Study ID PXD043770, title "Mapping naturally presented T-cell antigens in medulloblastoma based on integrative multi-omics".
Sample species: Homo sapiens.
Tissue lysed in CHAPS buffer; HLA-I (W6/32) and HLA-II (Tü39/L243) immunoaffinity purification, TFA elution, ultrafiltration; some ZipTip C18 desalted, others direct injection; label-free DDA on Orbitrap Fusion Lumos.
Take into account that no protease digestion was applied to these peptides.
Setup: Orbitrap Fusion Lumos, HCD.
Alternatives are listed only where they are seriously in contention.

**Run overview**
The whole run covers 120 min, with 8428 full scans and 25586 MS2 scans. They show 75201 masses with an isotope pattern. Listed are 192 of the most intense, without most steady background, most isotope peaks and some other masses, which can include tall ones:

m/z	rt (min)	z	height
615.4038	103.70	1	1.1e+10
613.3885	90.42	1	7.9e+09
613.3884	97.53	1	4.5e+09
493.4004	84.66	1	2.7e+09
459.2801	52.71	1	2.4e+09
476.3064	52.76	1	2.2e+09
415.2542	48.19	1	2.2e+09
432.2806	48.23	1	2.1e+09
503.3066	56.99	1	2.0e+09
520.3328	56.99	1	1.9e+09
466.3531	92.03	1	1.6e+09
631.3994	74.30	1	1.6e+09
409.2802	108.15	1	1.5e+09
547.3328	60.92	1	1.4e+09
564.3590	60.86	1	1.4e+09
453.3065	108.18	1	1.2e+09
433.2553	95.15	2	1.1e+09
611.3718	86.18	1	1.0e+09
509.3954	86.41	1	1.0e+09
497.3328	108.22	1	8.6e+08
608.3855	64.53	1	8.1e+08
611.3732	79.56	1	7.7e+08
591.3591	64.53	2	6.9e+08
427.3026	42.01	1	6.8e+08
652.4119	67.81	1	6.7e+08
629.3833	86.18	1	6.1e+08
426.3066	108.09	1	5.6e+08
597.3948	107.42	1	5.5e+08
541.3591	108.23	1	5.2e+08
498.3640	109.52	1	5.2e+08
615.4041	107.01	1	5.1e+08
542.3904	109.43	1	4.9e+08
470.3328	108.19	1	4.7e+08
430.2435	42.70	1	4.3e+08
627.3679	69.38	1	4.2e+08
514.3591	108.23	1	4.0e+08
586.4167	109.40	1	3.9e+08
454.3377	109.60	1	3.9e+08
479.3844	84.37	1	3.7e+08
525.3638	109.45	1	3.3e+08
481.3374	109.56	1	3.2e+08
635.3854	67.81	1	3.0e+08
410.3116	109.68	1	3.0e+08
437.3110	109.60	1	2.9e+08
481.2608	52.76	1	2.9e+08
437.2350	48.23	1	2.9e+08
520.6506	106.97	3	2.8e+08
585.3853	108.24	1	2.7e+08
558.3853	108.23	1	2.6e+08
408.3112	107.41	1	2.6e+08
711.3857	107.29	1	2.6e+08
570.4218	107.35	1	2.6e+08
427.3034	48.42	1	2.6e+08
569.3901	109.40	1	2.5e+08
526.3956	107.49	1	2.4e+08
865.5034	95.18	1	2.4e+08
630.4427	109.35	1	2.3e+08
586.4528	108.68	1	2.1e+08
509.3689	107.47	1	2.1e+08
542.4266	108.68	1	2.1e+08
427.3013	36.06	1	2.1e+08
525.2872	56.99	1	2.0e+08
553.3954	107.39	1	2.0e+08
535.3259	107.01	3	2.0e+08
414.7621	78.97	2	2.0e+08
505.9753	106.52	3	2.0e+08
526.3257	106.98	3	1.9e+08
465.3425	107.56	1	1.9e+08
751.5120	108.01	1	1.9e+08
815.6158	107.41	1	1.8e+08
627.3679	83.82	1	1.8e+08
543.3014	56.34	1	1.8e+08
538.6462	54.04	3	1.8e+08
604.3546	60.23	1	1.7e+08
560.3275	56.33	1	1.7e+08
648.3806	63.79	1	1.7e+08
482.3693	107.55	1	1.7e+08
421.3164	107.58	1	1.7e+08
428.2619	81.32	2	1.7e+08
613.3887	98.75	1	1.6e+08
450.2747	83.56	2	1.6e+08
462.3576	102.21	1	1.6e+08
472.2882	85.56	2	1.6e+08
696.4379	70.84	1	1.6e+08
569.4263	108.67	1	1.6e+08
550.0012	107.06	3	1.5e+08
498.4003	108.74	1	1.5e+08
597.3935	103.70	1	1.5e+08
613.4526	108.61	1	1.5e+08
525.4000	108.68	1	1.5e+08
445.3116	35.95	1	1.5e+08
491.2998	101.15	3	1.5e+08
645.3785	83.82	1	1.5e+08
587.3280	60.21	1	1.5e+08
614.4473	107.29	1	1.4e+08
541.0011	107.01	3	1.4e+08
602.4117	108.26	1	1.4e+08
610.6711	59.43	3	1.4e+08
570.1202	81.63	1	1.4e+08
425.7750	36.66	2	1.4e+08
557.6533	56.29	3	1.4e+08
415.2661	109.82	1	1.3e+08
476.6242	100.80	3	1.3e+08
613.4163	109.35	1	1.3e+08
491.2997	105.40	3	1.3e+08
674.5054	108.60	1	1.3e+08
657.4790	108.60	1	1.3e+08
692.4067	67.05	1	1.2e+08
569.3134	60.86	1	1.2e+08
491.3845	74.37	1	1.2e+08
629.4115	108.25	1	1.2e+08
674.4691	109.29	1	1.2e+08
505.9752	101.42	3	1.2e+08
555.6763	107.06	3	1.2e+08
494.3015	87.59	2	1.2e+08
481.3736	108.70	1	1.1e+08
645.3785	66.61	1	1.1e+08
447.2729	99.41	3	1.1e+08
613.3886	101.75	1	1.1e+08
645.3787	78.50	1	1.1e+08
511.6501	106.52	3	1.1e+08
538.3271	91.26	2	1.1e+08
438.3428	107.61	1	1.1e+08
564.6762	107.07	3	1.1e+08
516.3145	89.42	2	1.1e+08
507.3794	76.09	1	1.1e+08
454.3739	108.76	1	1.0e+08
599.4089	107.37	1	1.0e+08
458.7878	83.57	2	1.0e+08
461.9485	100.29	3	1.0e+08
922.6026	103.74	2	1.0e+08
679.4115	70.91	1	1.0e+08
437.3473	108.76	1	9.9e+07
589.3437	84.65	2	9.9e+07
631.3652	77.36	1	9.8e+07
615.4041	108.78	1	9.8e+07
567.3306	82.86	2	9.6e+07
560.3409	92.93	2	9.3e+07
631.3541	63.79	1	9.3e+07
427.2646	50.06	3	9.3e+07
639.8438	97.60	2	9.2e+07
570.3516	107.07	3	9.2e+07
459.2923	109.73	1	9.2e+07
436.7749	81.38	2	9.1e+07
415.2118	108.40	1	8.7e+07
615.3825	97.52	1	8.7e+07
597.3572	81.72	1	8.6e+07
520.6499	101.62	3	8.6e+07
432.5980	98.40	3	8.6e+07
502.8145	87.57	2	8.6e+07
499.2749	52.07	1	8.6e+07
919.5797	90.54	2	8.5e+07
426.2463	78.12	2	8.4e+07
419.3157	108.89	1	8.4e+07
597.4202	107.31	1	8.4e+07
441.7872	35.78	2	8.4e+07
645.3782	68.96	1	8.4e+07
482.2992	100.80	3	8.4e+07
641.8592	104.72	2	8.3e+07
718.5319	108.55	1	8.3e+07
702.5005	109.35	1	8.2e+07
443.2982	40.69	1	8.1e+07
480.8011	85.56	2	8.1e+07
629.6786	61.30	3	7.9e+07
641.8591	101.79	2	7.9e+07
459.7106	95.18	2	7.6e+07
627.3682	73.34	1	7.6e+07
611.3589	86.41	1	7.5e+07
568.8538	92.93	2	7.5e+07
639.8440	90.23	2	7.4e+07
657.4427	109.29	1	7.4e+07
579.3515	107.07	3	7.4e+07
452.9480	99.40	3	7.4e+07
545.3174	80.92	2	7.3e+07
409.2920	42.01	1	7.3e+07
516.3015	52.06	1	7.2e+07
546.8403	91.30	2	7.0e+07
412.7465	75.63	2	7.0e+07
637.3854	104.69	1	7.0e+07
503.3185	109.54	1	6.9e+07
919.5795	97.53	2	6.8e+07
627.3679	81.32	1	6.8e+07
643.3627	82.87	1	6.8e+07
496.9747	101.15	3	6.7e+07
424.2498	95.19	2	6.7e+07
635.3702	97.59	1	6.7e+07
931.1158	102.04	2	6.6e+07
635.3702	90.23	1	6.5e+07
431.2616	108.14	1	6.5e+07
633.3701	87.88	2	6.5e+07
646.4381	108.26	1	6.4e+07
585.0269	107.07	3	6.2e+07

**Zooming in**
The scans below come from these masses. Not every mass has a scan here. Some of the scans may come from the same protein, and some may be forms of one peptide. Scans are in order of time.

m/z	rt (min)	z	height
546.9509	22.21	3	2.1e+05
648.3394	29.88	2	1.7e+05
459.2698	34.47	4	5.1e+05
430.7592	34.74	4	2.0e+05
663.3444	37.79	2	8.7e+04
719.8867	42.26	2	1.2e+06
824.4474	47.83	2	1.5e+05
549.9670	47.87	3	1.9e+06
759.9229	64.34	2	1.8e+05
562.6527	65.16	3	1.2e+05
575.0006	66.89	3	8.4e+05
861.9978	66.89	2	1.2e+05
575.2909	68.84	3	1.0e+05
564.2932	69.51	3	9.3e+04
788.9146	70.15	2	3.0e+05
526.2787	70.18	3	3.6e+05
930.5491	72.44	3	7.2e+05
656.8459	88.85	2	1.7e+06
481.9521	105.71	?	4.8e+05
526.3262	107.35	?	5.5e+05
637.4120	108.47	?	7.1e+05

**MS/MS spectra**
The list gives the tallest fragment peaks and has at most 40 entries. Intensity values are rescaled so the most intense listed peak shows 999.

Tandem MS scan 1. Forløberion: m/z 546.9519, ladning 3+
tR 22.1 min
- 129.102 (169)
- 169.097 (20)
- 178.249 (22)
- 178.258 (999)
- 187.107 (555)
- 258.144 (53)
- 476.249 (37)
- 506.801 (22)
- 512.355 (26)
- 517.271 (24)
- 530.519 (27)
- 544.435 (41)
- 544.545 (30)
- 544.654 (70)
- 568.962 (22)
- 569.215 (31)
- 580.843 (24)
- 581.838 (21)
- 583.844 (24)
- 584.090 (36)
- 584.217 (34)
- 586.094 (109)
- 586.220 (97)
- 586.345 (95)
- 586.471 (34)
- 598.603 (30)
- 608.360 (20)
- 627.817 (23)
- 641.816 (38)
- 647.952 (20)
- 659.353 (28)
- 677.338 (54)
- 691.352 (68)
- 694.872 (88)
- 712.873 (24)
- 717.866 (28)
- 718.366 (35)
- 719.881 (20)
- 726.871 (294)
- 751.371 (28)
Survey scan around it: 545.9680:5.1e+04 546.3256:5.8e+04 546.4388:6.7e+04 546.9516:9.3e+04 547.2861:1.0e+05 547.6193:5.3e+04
Ion assignments: y13++ at 641.816, y14++ +V at 691.352, y15++ +A at 726.871, b2 +SV at 187.107, b3 +A at 258.144, b10++ at 476.249, b14++ at 677.338, y15-H2O++ at 717.866, b2-H2O at 169.097, y15-H2O++ isotope at 718.366
Suggested sequence: SVAVGTTHTPISDSPIG
Estimated confidence: good

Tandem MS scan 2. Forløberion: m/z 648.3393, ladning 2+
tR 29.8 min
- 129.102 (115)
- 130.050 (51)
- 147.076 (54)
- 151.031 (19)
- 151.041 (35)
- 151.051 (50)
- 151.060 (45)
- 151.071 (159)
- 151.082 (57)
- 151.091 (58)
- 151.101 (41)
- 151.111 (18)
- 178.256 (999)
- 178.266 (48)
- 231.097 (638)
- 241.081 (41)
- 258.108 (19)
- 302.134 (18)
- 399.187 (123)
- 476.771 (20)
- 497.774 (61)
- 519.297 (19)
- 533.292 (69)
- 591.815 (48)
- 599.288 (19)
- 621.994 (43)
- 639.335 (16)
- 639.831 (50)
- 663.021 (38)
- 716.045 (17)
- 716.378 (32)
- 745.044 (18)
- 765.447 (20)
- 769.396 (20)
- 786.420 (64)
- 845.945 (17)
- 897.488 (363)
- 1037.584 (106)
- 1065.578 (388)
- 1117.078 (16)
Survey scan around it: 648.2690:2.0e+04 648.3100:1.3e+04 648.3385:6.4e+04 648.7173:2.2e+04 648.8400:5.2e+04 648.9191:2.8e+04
Ion assignments: y2 +PD at 231.097, y3 +A at 302.134, y4 +P at 399.187, y12++ at 591.815, b3 +(ac)-ASG at 258.108, b6 +NAR at 599.288, b8 +IG at 769.396, b9 +K at 897.488, b10++ +P at 497.774, b11 +A at 1065.578, b11++ at 533.292, a11 at 1037.584, prec-H2O++ at 639.335, prec-NH3++ at 639.831
Suggested sequence: (ac)-ASGNARIGKPAPD
Estimated confidence: firm

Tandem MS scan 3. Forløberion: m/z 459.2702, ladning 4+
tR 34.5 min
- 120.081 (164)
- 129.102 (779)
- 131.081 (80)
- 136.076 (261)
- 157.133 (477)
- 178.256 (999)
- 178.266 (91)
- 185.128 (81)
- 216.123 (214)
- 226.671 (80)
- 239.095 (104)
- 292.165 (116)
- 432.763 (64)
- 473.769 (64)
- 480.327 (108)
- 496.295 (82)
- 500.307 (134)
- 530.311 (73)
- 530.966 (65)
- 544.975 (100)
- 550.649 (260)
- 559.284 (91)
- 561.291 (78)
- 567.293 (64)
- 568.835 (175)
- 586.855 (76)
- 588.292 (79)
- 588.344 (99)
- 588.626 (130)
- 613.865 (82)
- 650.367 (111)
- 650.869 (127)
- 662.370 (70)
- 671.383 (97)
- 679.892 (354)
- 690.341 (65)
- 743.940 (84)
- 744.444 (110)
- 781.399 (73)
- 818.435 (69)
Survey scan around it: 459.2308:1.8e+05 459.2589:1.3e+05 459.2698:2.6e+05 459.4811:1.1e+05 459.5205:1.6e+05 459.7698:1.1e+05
Ion assignments: y2++ +KN at 131.081, y6 at 690.341, y7 +K at 818.435, y8++ +K at 473.769, y9++ +L at 530.311, y10++ +L at 586.855, y11++ +W at 679.892, y12++ +K at 743.940, y12+++ at 496.295, y13+++ +Y at 550.649, y14+++ +L at 588.344, b2 +AL at 185.128, b5 +YKW at 662.370, y11-NH3++ at 671.383, b8-NH3++ at 500.307, a2 at 157.133, Y immonium at 136.076, y12++ isotope at 744.444
Suggested sequence: ALYKWLLKKEGKDKN
Estimated confidence: firm

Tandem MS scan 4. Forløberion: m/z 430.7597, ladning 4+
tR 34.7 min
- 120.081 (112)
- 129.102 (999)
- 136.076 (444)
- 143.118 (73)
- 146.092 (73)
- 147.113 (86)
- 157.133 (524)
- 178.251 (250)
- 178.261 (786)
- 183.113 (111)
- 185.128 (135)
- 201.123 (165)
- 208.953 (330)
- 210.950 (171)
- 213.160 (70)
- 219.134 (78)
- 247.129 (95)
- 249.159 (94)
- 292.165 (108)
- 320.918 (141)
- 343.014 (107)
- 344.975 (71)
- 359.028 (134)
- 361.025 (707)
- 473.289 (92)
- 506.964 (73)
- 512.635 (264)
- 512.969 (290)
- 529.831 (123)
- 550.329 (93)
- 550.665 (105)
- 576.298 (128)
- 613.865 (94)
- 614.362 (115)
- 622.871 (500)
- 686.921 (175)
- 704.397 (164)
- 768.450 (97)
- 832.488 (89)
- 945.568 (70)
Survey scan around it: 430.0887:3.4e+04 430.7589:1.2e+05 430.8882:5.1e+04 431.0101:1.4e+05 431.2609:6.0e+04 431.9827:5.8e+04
Relative to scan 3, this peptide measures about 114.04 Da lighter. Recurring here: scan 3's b2. Moved by the same mass, divided by the ion's charge: that scan's y6 to 576.298 (y5 here), y7 to 704.397 (y6 here), y9++ to 473.289 (y8++ here), y10++ to 529.831 (y9++ here), y11++ to 622.871 (y10++ here).
Ion assignments: y1 +K at 147.113, y5 at 576.298, y6 +K at 704.397, y7 +K at 832.488, y8 +L at 945.568, y8++ at 473.289, y9++ +L at 529.831, y10++ +W at 622.871, y11++ +K at 686.921, y12++ +Y at 768.450, y12+++ at 512.635, y13+++ +L at 550.329, b2 +AL at 185.128, y1-H2O at 129.102, y10-H2O++ at 613.865, y10-NH3++ at 614.362, a2 at 157.133, Y immonium at 136.076, y12+++ isotope at 512.969, y13+++ isotope at 550.665
Suggested sequence: ALYKWLLKKEGKDK
Estimated confidence: firm

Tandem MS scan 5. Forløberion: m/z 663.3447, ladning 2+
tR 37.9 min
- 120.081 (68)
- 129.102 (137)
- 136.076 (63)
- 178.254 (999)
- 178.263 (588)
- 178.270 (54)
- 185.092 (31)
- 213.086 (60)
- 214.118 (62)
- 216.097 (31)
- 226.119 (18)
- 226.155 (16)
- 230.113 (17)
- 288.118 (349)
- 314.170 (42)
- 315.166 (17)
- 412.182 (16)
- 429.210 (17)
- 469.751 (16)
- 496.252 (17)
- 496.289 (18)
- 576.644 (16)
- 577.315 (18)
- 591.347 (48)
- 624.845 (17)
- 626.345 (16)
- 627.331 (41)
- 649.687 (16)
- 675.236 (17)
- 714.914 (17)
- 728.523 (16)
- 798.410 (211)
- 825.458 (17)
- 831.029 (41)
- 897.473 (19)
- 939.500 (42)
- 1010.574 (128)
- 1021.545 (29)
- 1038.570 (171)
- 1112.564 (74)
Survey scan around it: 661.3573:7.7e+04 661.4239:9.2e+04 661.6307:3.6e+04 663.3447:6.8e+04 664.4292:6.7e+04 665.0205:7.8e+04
Ion assignments: y3 +PDG at 288.118, y8 at 798.410, y9 +V at 897.473, y11 +TN at 1112.564, b2 +VN at 214.118, b3 +T at 315.166, b4 +N at 429.210, b9 at 939.500, b10 +V at 1038.570, b4-NH3 at 412.182, b10-NH3 at 1021.545, a10 at 1010.574
Suggested sequence: VNTNVPRASVPDG
Estimated confidence: firm

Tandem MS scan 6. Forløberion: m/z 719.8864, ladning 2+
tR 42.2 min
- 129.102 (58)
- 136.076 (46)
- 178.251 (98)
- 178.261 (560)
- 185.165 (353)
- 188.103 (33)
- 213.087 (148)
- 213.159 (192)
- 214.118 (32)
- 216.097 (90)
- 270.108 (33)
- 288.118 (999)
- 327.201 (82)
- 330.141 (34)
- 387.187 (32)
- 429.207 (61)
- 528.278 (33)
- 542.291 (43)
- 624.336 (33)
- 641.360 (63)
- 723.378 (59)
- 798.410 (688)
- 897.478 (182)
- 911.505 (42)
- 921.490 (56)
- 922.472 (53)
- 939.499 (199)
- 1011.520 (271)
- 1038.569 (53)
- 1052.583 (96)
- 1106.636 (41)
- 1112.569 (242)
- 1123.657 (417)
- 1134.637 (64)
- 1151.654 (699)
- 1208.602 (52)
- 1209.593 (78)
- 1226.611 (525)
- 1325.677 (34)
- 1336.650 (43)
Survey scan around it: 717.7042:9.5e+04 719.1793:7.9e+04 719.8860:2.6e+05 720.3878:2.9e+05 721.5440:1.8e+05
Against scan 5, this peptide measures about 113.08 Da heavier. Shared peaks include scan 5's y3, y8, y9 and y11. Shifted by that mass: scan 5's b2 to 327.201 (b3 here), b4 to 542.291 (b5 here), b9 to 1052.583 (b10 here), b10 to 1151.654 (b11 here).
Ion assignments: y3 +PDG at 288.118, y4 +V at 387.187, y8 at 798.410, y9 +V at 897.478, y10 +N at 1011.520, y11 +T at 1112.569, y12 +N at 1226.611, y13 +V at 1325.677, b2 +IV at 213.159, b3 +N at 327.201, b5 +TN at 542.291, b6 +V at 641.360, b10 at 1052.583, b11 +V at 1151.654, y3-H2O at 270.108, y12-H2O at 1208.602, y12-NH3 at 1209.593, b6-NH3 at 624.336, a2 at 185.165, a11 at 1123.657, int(NT-CO) at 188.103, int(PD) at 213.087, int(VN) at 214.118, int(NT) at 216.097, int(NTN) at 330.141, int(VNTN) at 429.207
Suggested sequence: IVNTNVPRASVPDG
Estimated confidence: firm

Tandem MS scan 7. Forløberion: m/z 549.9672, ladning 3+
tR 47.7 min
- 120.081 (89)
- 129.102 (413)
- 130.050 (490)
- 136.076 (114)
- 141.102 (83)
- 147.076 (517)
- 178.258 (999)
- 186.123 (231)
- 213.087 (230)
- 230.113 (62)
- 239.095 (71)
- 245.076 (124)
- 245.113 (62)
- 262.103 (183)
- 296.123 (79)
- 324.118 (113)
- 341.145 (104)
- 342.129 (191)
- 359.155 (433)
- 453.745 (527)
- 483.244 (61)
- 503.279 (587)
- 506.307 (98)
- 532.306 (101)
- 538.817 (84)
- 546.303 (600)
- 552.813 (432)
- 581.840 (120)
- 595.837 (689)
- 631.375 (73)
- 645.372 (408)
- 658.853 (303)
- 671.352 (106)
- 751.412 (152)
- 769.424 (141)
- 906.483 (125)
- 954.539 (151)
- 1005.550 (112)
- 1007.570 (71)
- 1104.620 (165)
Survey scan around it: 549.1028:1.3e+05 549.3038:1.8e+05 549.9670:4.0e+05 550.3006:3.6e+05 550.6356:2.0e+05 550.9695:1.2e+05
Ion assignments: y1 +Q at 147.076, y2 +D at 262.103, y3 +P at 359.155, b2 +GK at 186.123, b6 at 671.352, b9 +IAV at 954.539, b10++ +H at 546.303, b11++ +V at 595.837, b12++ +V at 645.372, b14++ +PD at 751.412, y1-NH3 at 130.050, y2-NH3 at 245.076, y3-H2O at 341.145, y3-NH3 at 342.129, int(PD) at 213.087, Y immonium at 136.076
Suggested sequence: GKPPQYIAVHVVPDQ
Estimated confidence: firm

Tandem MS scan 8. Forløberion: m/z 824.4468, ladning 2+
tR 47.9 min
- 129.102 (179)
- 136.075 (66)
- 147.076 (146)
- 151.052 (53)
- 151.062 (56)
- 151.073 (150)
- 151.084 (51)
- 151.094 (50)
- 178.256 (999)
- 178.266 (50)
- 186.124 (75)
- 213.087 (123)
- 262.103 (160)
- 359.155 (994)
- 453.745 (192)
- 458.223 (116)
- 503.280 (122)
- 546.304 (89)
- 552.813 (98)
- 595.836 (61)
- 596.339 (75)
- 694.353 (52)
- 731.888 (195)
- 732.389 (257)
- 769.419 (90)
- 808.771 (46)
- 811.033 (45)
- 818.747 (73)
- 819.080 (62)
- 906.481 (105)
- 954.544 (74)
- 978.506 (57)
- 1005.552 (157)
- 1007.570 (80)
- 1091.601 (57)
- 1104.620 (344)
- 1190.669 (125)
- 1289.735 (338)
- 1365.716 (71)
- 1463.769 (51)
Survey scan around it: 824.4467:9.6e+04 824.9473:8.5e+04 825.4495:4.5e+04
The same neutral mass as scan 7, at another charge and at about the same time. Shared peaks include scan 7's b2, b9, b10++, b11++, y1, y2 and y3.
Ion assignments: y1 +Q at 147.076, y2 +D at 262.103, y3 +P at 359.155, y4 +V at 458.223, y6 +HV at 694.353, y12 at 1365.716, y13++ +P at 731.888, b2 +GK at 186.124, b9 at 954.544, b10 +H at 1091.601, b10++ at 546.304, b11 +V at 1190.669, b11++ at 595.836, b12 +V at 1289.735, int(PD) at 213.087, Y immonium at 136.075, b11++ isotope at 596.339, y13++ isotope at 732.389
Suggested sequence: GKPPQYIAVHVVPDQ
Estimated confidence: firm

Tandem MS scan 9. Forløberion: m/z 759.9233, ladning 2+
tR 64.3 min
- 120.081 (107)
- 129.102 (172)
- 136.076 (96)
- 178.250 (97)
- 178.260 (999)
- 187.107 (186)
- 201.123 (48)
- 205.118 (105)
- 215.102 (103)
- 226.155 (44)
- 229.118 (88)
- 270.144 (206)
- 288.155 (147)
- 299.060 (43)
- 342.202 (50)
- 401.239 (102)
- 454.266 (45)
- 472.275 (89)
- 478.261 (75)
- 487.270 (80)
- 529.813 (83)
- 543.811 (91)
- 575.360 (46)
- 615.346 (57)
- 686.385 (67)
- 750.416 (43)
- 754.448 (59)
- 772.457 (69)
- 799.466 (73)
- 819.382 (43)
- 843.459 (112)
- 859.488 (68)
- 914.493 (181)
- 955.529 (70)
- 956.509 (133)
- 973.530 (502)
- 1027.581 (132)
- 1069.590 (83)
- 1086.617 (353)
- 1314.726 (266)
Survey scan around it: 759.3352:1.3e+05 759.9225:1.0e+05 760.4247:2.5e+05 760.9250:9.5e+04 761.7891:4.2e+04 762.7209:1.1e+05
Ion assignments: y2 +VS at 205.118, b3 +SSI at 288.155, b4 +L at 401.239, b5 +A at 472.275, b8 +KTA at 772.457, b9 +S at 859.488, b10 +N at 973.530, b10++ at 487.270, b11 +I at 1086.617, b11++ at 543.811, b13 +ID at 1314.726, y2-H2O at 187.107, b3-H2O at 270.144, b5-H2O at 454.266, b8-H2O at 754.448, b10-H2O at 955.529, b10-NH3 at 956.509, b10-H2O++ at 478.261, b11-NH3 at 1069.590, int(SI) at 201.123, int(DV) at 215.102, int(ID) at 229.118, int(IID) at 342.202
Suggested sequence: SSILAKTASNIIDVS
Estimated confidence: firm

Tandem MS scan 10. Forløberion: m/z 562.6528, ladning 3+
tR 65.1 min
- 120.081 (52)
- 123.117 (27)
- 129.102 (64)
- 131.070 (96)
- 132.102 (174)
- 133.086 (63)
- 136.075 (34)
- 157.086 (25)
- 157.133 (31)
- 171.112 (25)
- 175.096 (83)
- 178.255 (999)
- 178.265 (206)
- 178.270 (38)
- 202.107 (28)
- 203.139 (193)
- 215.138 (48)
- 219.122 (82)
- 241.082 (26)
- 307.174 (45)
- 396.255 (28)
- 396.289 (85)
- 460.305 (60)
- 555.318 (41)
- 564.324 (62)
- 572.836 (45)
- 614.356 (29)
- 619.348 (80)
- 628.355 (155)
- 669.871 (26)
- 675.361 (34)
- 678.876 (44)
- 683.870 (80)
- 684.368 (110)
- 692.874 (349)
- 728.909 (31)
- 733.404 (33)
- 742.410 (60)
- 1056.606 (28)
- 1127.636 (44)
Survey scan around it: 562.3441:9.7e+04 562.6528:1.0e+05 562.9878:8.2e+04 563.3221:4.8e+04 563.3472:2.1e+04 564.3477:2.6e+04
Ion assignments: y1 +L at 132.102, y2 +A at 203.139, b5 at 614.356, b9 at 1056.606, b10 +A at 1127.636, b10++ at 564.324, b11++ +Q at 628.355, b12++ +E at 692.874, b13++ +V at 742.410, b10-H2O++ at 555.318, b11-H2O++ at 619.348, b12-H2O++ at 683.870, b13-H2O++ at 733.404, a2 at 215.138, b12-H2O++ isotope at 684.368
Suggested sequence: ELKSRLDTLAQEVAL
Estimated confidence: firm

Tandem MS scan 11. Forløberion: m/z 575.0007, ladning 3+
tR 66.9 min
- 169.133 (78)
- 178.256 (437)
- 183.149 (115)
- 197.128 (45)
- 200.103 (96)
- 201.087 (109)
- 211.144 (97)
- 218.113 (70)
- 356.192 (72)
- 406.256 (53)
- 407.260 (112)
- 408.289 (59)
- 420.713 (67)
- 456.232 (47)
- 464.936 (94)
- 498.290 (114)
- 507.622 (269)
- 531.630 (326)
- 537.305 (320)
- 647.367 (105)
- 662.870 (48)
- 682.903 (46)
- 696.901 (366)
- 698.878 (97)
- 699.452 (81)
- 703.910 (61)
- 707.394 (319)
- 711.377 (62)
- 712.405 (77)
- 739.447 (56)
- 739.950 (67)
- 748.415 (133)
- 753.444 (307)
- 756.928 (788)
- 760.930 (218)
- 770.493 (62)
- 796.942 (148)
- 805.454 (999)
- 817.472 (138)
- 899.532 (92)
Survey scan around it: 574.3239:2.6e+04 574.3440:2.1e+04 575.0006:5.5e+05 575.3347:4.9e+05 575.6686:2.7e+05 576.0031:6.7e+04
Ion assignments: y2 +QA at 218.113, y6 at 699.452, y7 +A at 770.493, y8 +E at 899.532, y13++ at 707.394, y14++ +V at 756.928, y15++ +P at 805.454, y15+++ at 537.305, b2 +LP at 211.144, b12++ at 647.367, b13++ +L at 703.910, b14++ +V at 753.444, b15++ +Q at 817.472, y2-H2O at 200.103, y2-NH3 at 201.087, y13-NH3++ at 698.878, y14-NH3++ at 748.415, y15-NH3++ at 796.942, a2 at 183.149, int(PV-CO) at 169.133, int(PV) at 197.128
Suggested sequence: LPVGRSVDEALRLVQA
Estimated confidence: firm

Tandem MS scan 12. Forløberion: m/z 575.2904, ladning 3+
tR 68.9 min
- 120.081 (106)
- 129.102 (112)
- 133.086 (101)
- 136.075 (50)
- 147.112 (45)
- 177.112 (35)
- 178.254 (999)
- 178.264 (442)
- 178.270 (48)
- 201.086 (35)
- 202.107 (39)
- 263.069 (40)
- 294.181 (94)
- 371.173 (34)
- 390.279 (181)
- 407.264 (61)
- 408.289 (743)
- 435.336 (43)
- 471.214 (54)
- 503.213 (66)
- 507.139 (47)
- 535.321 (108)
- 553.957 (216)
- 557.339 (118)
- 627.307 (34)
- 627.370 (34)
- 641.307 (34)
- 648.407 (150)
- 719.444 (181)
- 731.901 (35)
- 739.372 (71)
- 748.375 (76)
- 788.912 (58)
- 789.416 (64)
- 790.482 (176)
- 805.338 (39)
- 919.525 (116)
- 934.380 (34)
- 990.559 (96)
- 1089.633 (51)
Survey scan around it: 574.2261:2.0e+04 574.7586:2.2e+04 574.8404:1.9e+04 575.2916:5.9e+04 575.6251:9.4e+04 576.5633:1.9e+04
Ion assignments: y1 +K at 147.112, y2 +F at 294.181, y3 +I at 407.264, y4 +Q at 535.321, y5 +L at 648.407, y6 +A at 719.444, y7 +A at 790.482, y8 +E at 919.525, y9 +A at 990.559, y10 +V at 1089.633, y14++ at 788.912, b2 +M(ox)D at 263.069, b4 +DE at 507.139, b7 +KVA at 805.338, b8 +E at 934.380, b9++ +A at 503.213, y1-H2O at 129.102, prec-CH4SO+++ at 553.957, F immonium at 120.081, y14++ isotope at 789.416
Suggested sequence: M(ox)DDEKVAEAALQIFK
Estimated confidence: firm

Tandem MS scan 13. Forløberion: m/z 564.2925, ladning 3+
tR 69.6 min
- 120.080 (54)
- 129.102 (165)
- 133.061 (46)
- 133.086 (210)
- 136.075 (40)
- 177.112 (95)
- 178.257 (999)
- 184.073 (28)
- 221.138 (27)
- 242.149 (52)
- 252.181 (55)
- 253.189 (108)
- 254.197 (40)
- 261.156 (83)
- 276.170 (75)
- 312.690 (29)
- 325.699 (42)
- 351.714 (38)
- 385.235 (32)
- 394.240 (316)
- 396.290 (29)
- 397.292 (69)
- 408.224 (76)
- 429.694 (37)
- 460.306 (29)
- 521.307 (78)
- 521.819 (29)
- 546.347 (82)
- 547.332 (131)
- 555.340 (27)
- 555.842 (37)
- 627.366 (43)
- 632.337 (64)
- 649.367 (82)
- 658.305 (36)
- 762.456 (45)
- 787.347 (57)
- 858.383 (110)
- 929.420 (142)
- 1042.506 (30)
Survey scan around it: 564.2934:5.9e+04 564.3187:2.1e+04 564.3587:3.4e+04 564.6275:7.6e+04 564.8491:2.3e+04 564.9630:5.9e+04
Ion assignments: y1 +N at 133.061, y2 +K at 261.156, y3 +F at 408.224, y4 +I at 521.307, y5 +Q at 649.367, y6 +L at 762.456, b6 at 658.305, b7 +E at 787.347, b8 +A at 858.383, b8++ at 429.694, b9 +A at 929.420, b10 +L at 1042.506, y5-NH3 at 632.337, F immonium at 120.080
Suggested sequence: DDEKVAEAALQIFKN
Estimated confidence: firm

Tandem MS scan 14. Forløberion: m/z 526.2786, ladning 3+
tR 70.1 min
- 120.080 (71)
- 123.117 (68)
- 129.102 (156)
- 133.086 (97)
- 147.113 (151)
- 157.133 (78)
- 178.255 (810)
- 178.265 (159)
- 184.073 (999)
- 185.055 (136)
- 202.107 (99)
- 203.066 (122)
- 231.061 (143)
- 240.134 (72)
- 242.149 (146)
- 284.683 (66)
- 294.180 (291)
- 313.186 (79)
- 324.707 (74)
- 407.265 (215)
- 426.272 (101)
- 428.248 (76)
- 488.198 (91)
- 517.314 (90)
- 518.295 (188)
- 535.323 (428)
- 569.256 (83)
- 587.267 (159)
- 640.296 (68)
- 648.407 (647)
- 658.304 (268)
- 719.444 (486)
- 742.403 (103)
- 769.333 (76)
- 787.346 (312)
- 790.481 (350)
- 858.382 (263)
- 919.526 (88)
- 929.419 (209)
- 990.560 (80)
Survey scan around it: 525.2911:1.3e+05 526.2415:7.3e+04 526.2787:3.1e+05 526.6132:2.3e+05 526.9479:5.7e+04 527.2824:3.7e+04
Against scan 13, this peptide measures about 114.04 Da lighter. Recurring here: that scan's b6, b7, b8 and b9. Moved by the same mass: that scan's y2 to 147.113 (y1 here), y3 to 294.180 (y2 here), y4 to 407.265 (y3 here), y5 to 535.323 (y4 here), y6 to 648.407 (y5 here).
Ion assignments: y1 +K at 147.113, y2 +F at 294.180, y3 +I at 407.265, y4 +Q at 535.323, y5 +L at 648.407, y5++ at 324.707, y6 +A at 719.444, y7 +A at 790.481, y8 +E at 919.526, y9 +A at 990.560, b2 +DD at 231.061, b4 +EK at 488.198, b5 +V at 587.267, b6 +A at 658.304, b7 +E at 787.346, b8 +A at 858.382, b9 +A at 929.419, y1-H2O at 129.102, y4-H2O at 517.314, y4-NH3 at 518.295, b5-H2O at 569.256, b6-H2O at 640.296, b7-H2O at 769.333, a2 at 203.066, int(LQ) at 242.149, int(ALQ) at 313.186, int(ALQI) at 426.272, int(EKVA) at 428.248, F immonium at 120.080
Suggested sequence: DDEKVAEAALQIFK
Estimated confidence: firm

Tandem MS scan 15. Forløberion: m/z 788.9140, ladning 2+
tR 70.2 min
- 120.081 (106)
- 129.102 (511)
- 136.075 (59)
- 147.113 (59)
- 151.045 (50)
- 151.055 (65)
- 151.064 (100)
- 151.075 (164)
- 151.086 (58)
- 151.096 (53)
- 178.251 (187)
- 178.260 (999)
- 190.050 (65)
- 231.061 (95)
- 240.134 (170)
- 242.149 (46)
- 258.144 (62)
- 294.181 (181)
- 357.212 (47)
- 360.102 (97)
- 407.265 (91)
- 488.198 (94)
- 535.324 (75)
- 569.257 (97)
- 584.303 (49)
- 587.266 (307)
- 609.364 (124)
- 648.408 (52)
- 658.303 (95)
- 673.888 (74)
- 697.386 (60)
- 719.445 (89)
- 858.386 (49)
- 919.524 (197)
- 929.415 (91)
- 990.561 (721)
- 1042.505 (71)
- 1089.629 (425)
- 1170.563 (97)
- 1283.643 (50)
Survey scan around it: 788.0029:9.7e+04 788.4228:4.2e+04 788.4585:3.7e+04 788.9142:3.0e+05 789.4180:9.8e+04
The same neutral mass as scan 14, in a different charge state and at about the same time. The peaks in common include scan 14's y1, y2, y3, y4, y5, y6, y8 and y9.
Ion assignments: y1 +K at 147.113, y2 +F at 294.181, y3 +I at 407.265, y4 +Q at 535.324, y5 +L at 648.408, y6 +A at 719.445, y8 +EA at 919.524, y9 +A at 990.561, y10 +V at 1089.629, y11++ +K at 609.364, y12++ +E at 673.888, b2 +DD at 231.061, b3 +E at 360.102, b4 +K at 488.198, b5 +V at 587.266, b6 +A at 658.303, b8 +EA at 858.386, b9 +A at 929.415, b10 +L at 1042.505, b11 +Q at 1170.563, b12 +I at 1283.643, y1-H2O at 129.102, b5-H2O at 569.257, int(EK-H2O) at 240.134, int(LQ) at 242.149, int(EK) at 258.144, int(EKV) at 357.212, F immonium at 120.081
Suggested sequence: DDEKVAEAALQIFK
Estimated confidence: firm

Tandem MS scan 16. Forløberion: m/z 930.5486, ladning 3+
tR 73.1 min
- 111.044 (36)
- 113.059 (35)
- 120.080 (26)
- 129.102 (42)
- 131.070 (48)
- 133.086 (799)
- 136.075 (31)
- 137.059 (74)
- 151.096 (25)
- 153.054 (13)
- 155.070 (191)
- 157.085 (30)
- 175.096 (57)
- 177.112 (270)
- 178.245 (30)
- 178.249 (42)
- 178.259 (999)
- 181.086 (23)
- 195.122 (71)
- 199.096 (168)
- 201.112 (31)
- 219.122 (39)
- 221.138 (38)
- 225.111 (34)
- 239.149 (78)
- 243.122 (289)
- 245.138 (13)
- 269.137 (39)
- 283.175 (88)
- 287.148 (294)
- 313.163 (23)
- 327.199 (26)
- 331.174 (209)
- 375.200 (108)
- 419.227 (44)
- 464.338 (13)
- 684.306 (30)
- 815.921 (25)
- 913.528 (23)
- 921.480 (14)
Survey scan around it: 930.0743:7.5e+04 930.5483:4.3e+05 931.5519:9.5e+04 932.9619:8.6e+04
Ion assignments: none
Suggested sequence: unidentified

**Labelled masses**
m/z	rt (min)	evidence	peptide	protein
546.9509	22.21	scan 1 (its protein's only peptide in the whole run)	SVAVGTTHTPISDSPIG	KCNN3 (rests on one peptide)
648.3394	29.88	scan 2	(ac)-ASGNARIGKPAPD	PRDX2
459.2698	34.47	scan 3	ALYKWLLKKEGKDKN	NCOA4
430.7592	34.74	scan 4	ALYKWLLKKEGKDK	NCOA4
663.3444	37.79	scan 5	VNTNVPRASVPDG	MIF
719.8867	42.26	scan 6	IVNTNVPRASVPDG	MIF
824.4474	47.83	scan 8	GKPPQYIAVHVVPDQ	MIF
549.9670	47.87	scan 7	GKPPQYIAVHVVPDQ	MIF
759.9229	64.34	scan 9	SSILAKTASNIIDVS	LAMTOR1
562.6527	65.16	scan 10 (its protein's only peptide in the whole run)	ELKSRLDTLAQEVAL	CLEC3B (rests on one peptide)
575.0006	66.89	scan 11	LPVGRSVDEALRLVQA	PRDX2
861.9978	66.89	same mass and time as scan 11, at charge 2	LPVGRSVDEALRLVQA	PRDX2
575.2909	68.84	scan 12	M(ox)DDEKVAEAALQIFK	PDS5B
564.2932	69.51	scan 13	DDEKVAEAALQIFKN	PDS5B
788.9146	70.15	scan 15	DDEKVAEAALQIFK	PDS5B
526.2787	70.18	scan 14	DDEKVAEAALQIFK	PDS5B
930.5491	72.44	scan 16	unknown	-
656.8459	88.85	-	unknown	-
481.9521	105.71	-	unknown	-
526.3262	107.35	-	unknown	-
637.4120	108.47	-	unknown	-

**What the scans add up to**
- Scans 2 and 11: 2 peptides of Peroxiredoxin-2 (PRDX2, P32119). These scans cover residues 2-14 and 146-161 of its 198 residues.
- Scans 3 and 4: 2 peptides of Nuclear receptor coactivator 4 (NCOA4, Q13772). These scans cover residues 426-440 of its 614 residues.
- Scans 5, 6, 7 and 8: 3 peptides of Macrophage migration inhibitory factor (MIF, P14174). These scans cover residues 5-18 and 32-46 of its 115 residues.
- Scans 12, 13, 14 and 15: 3 peptides of Sister chromatid cohesion protein PDS5 homolog B (PDS5B, Q9NTI5). These scans cover residues 679-694 of its 1447 residues.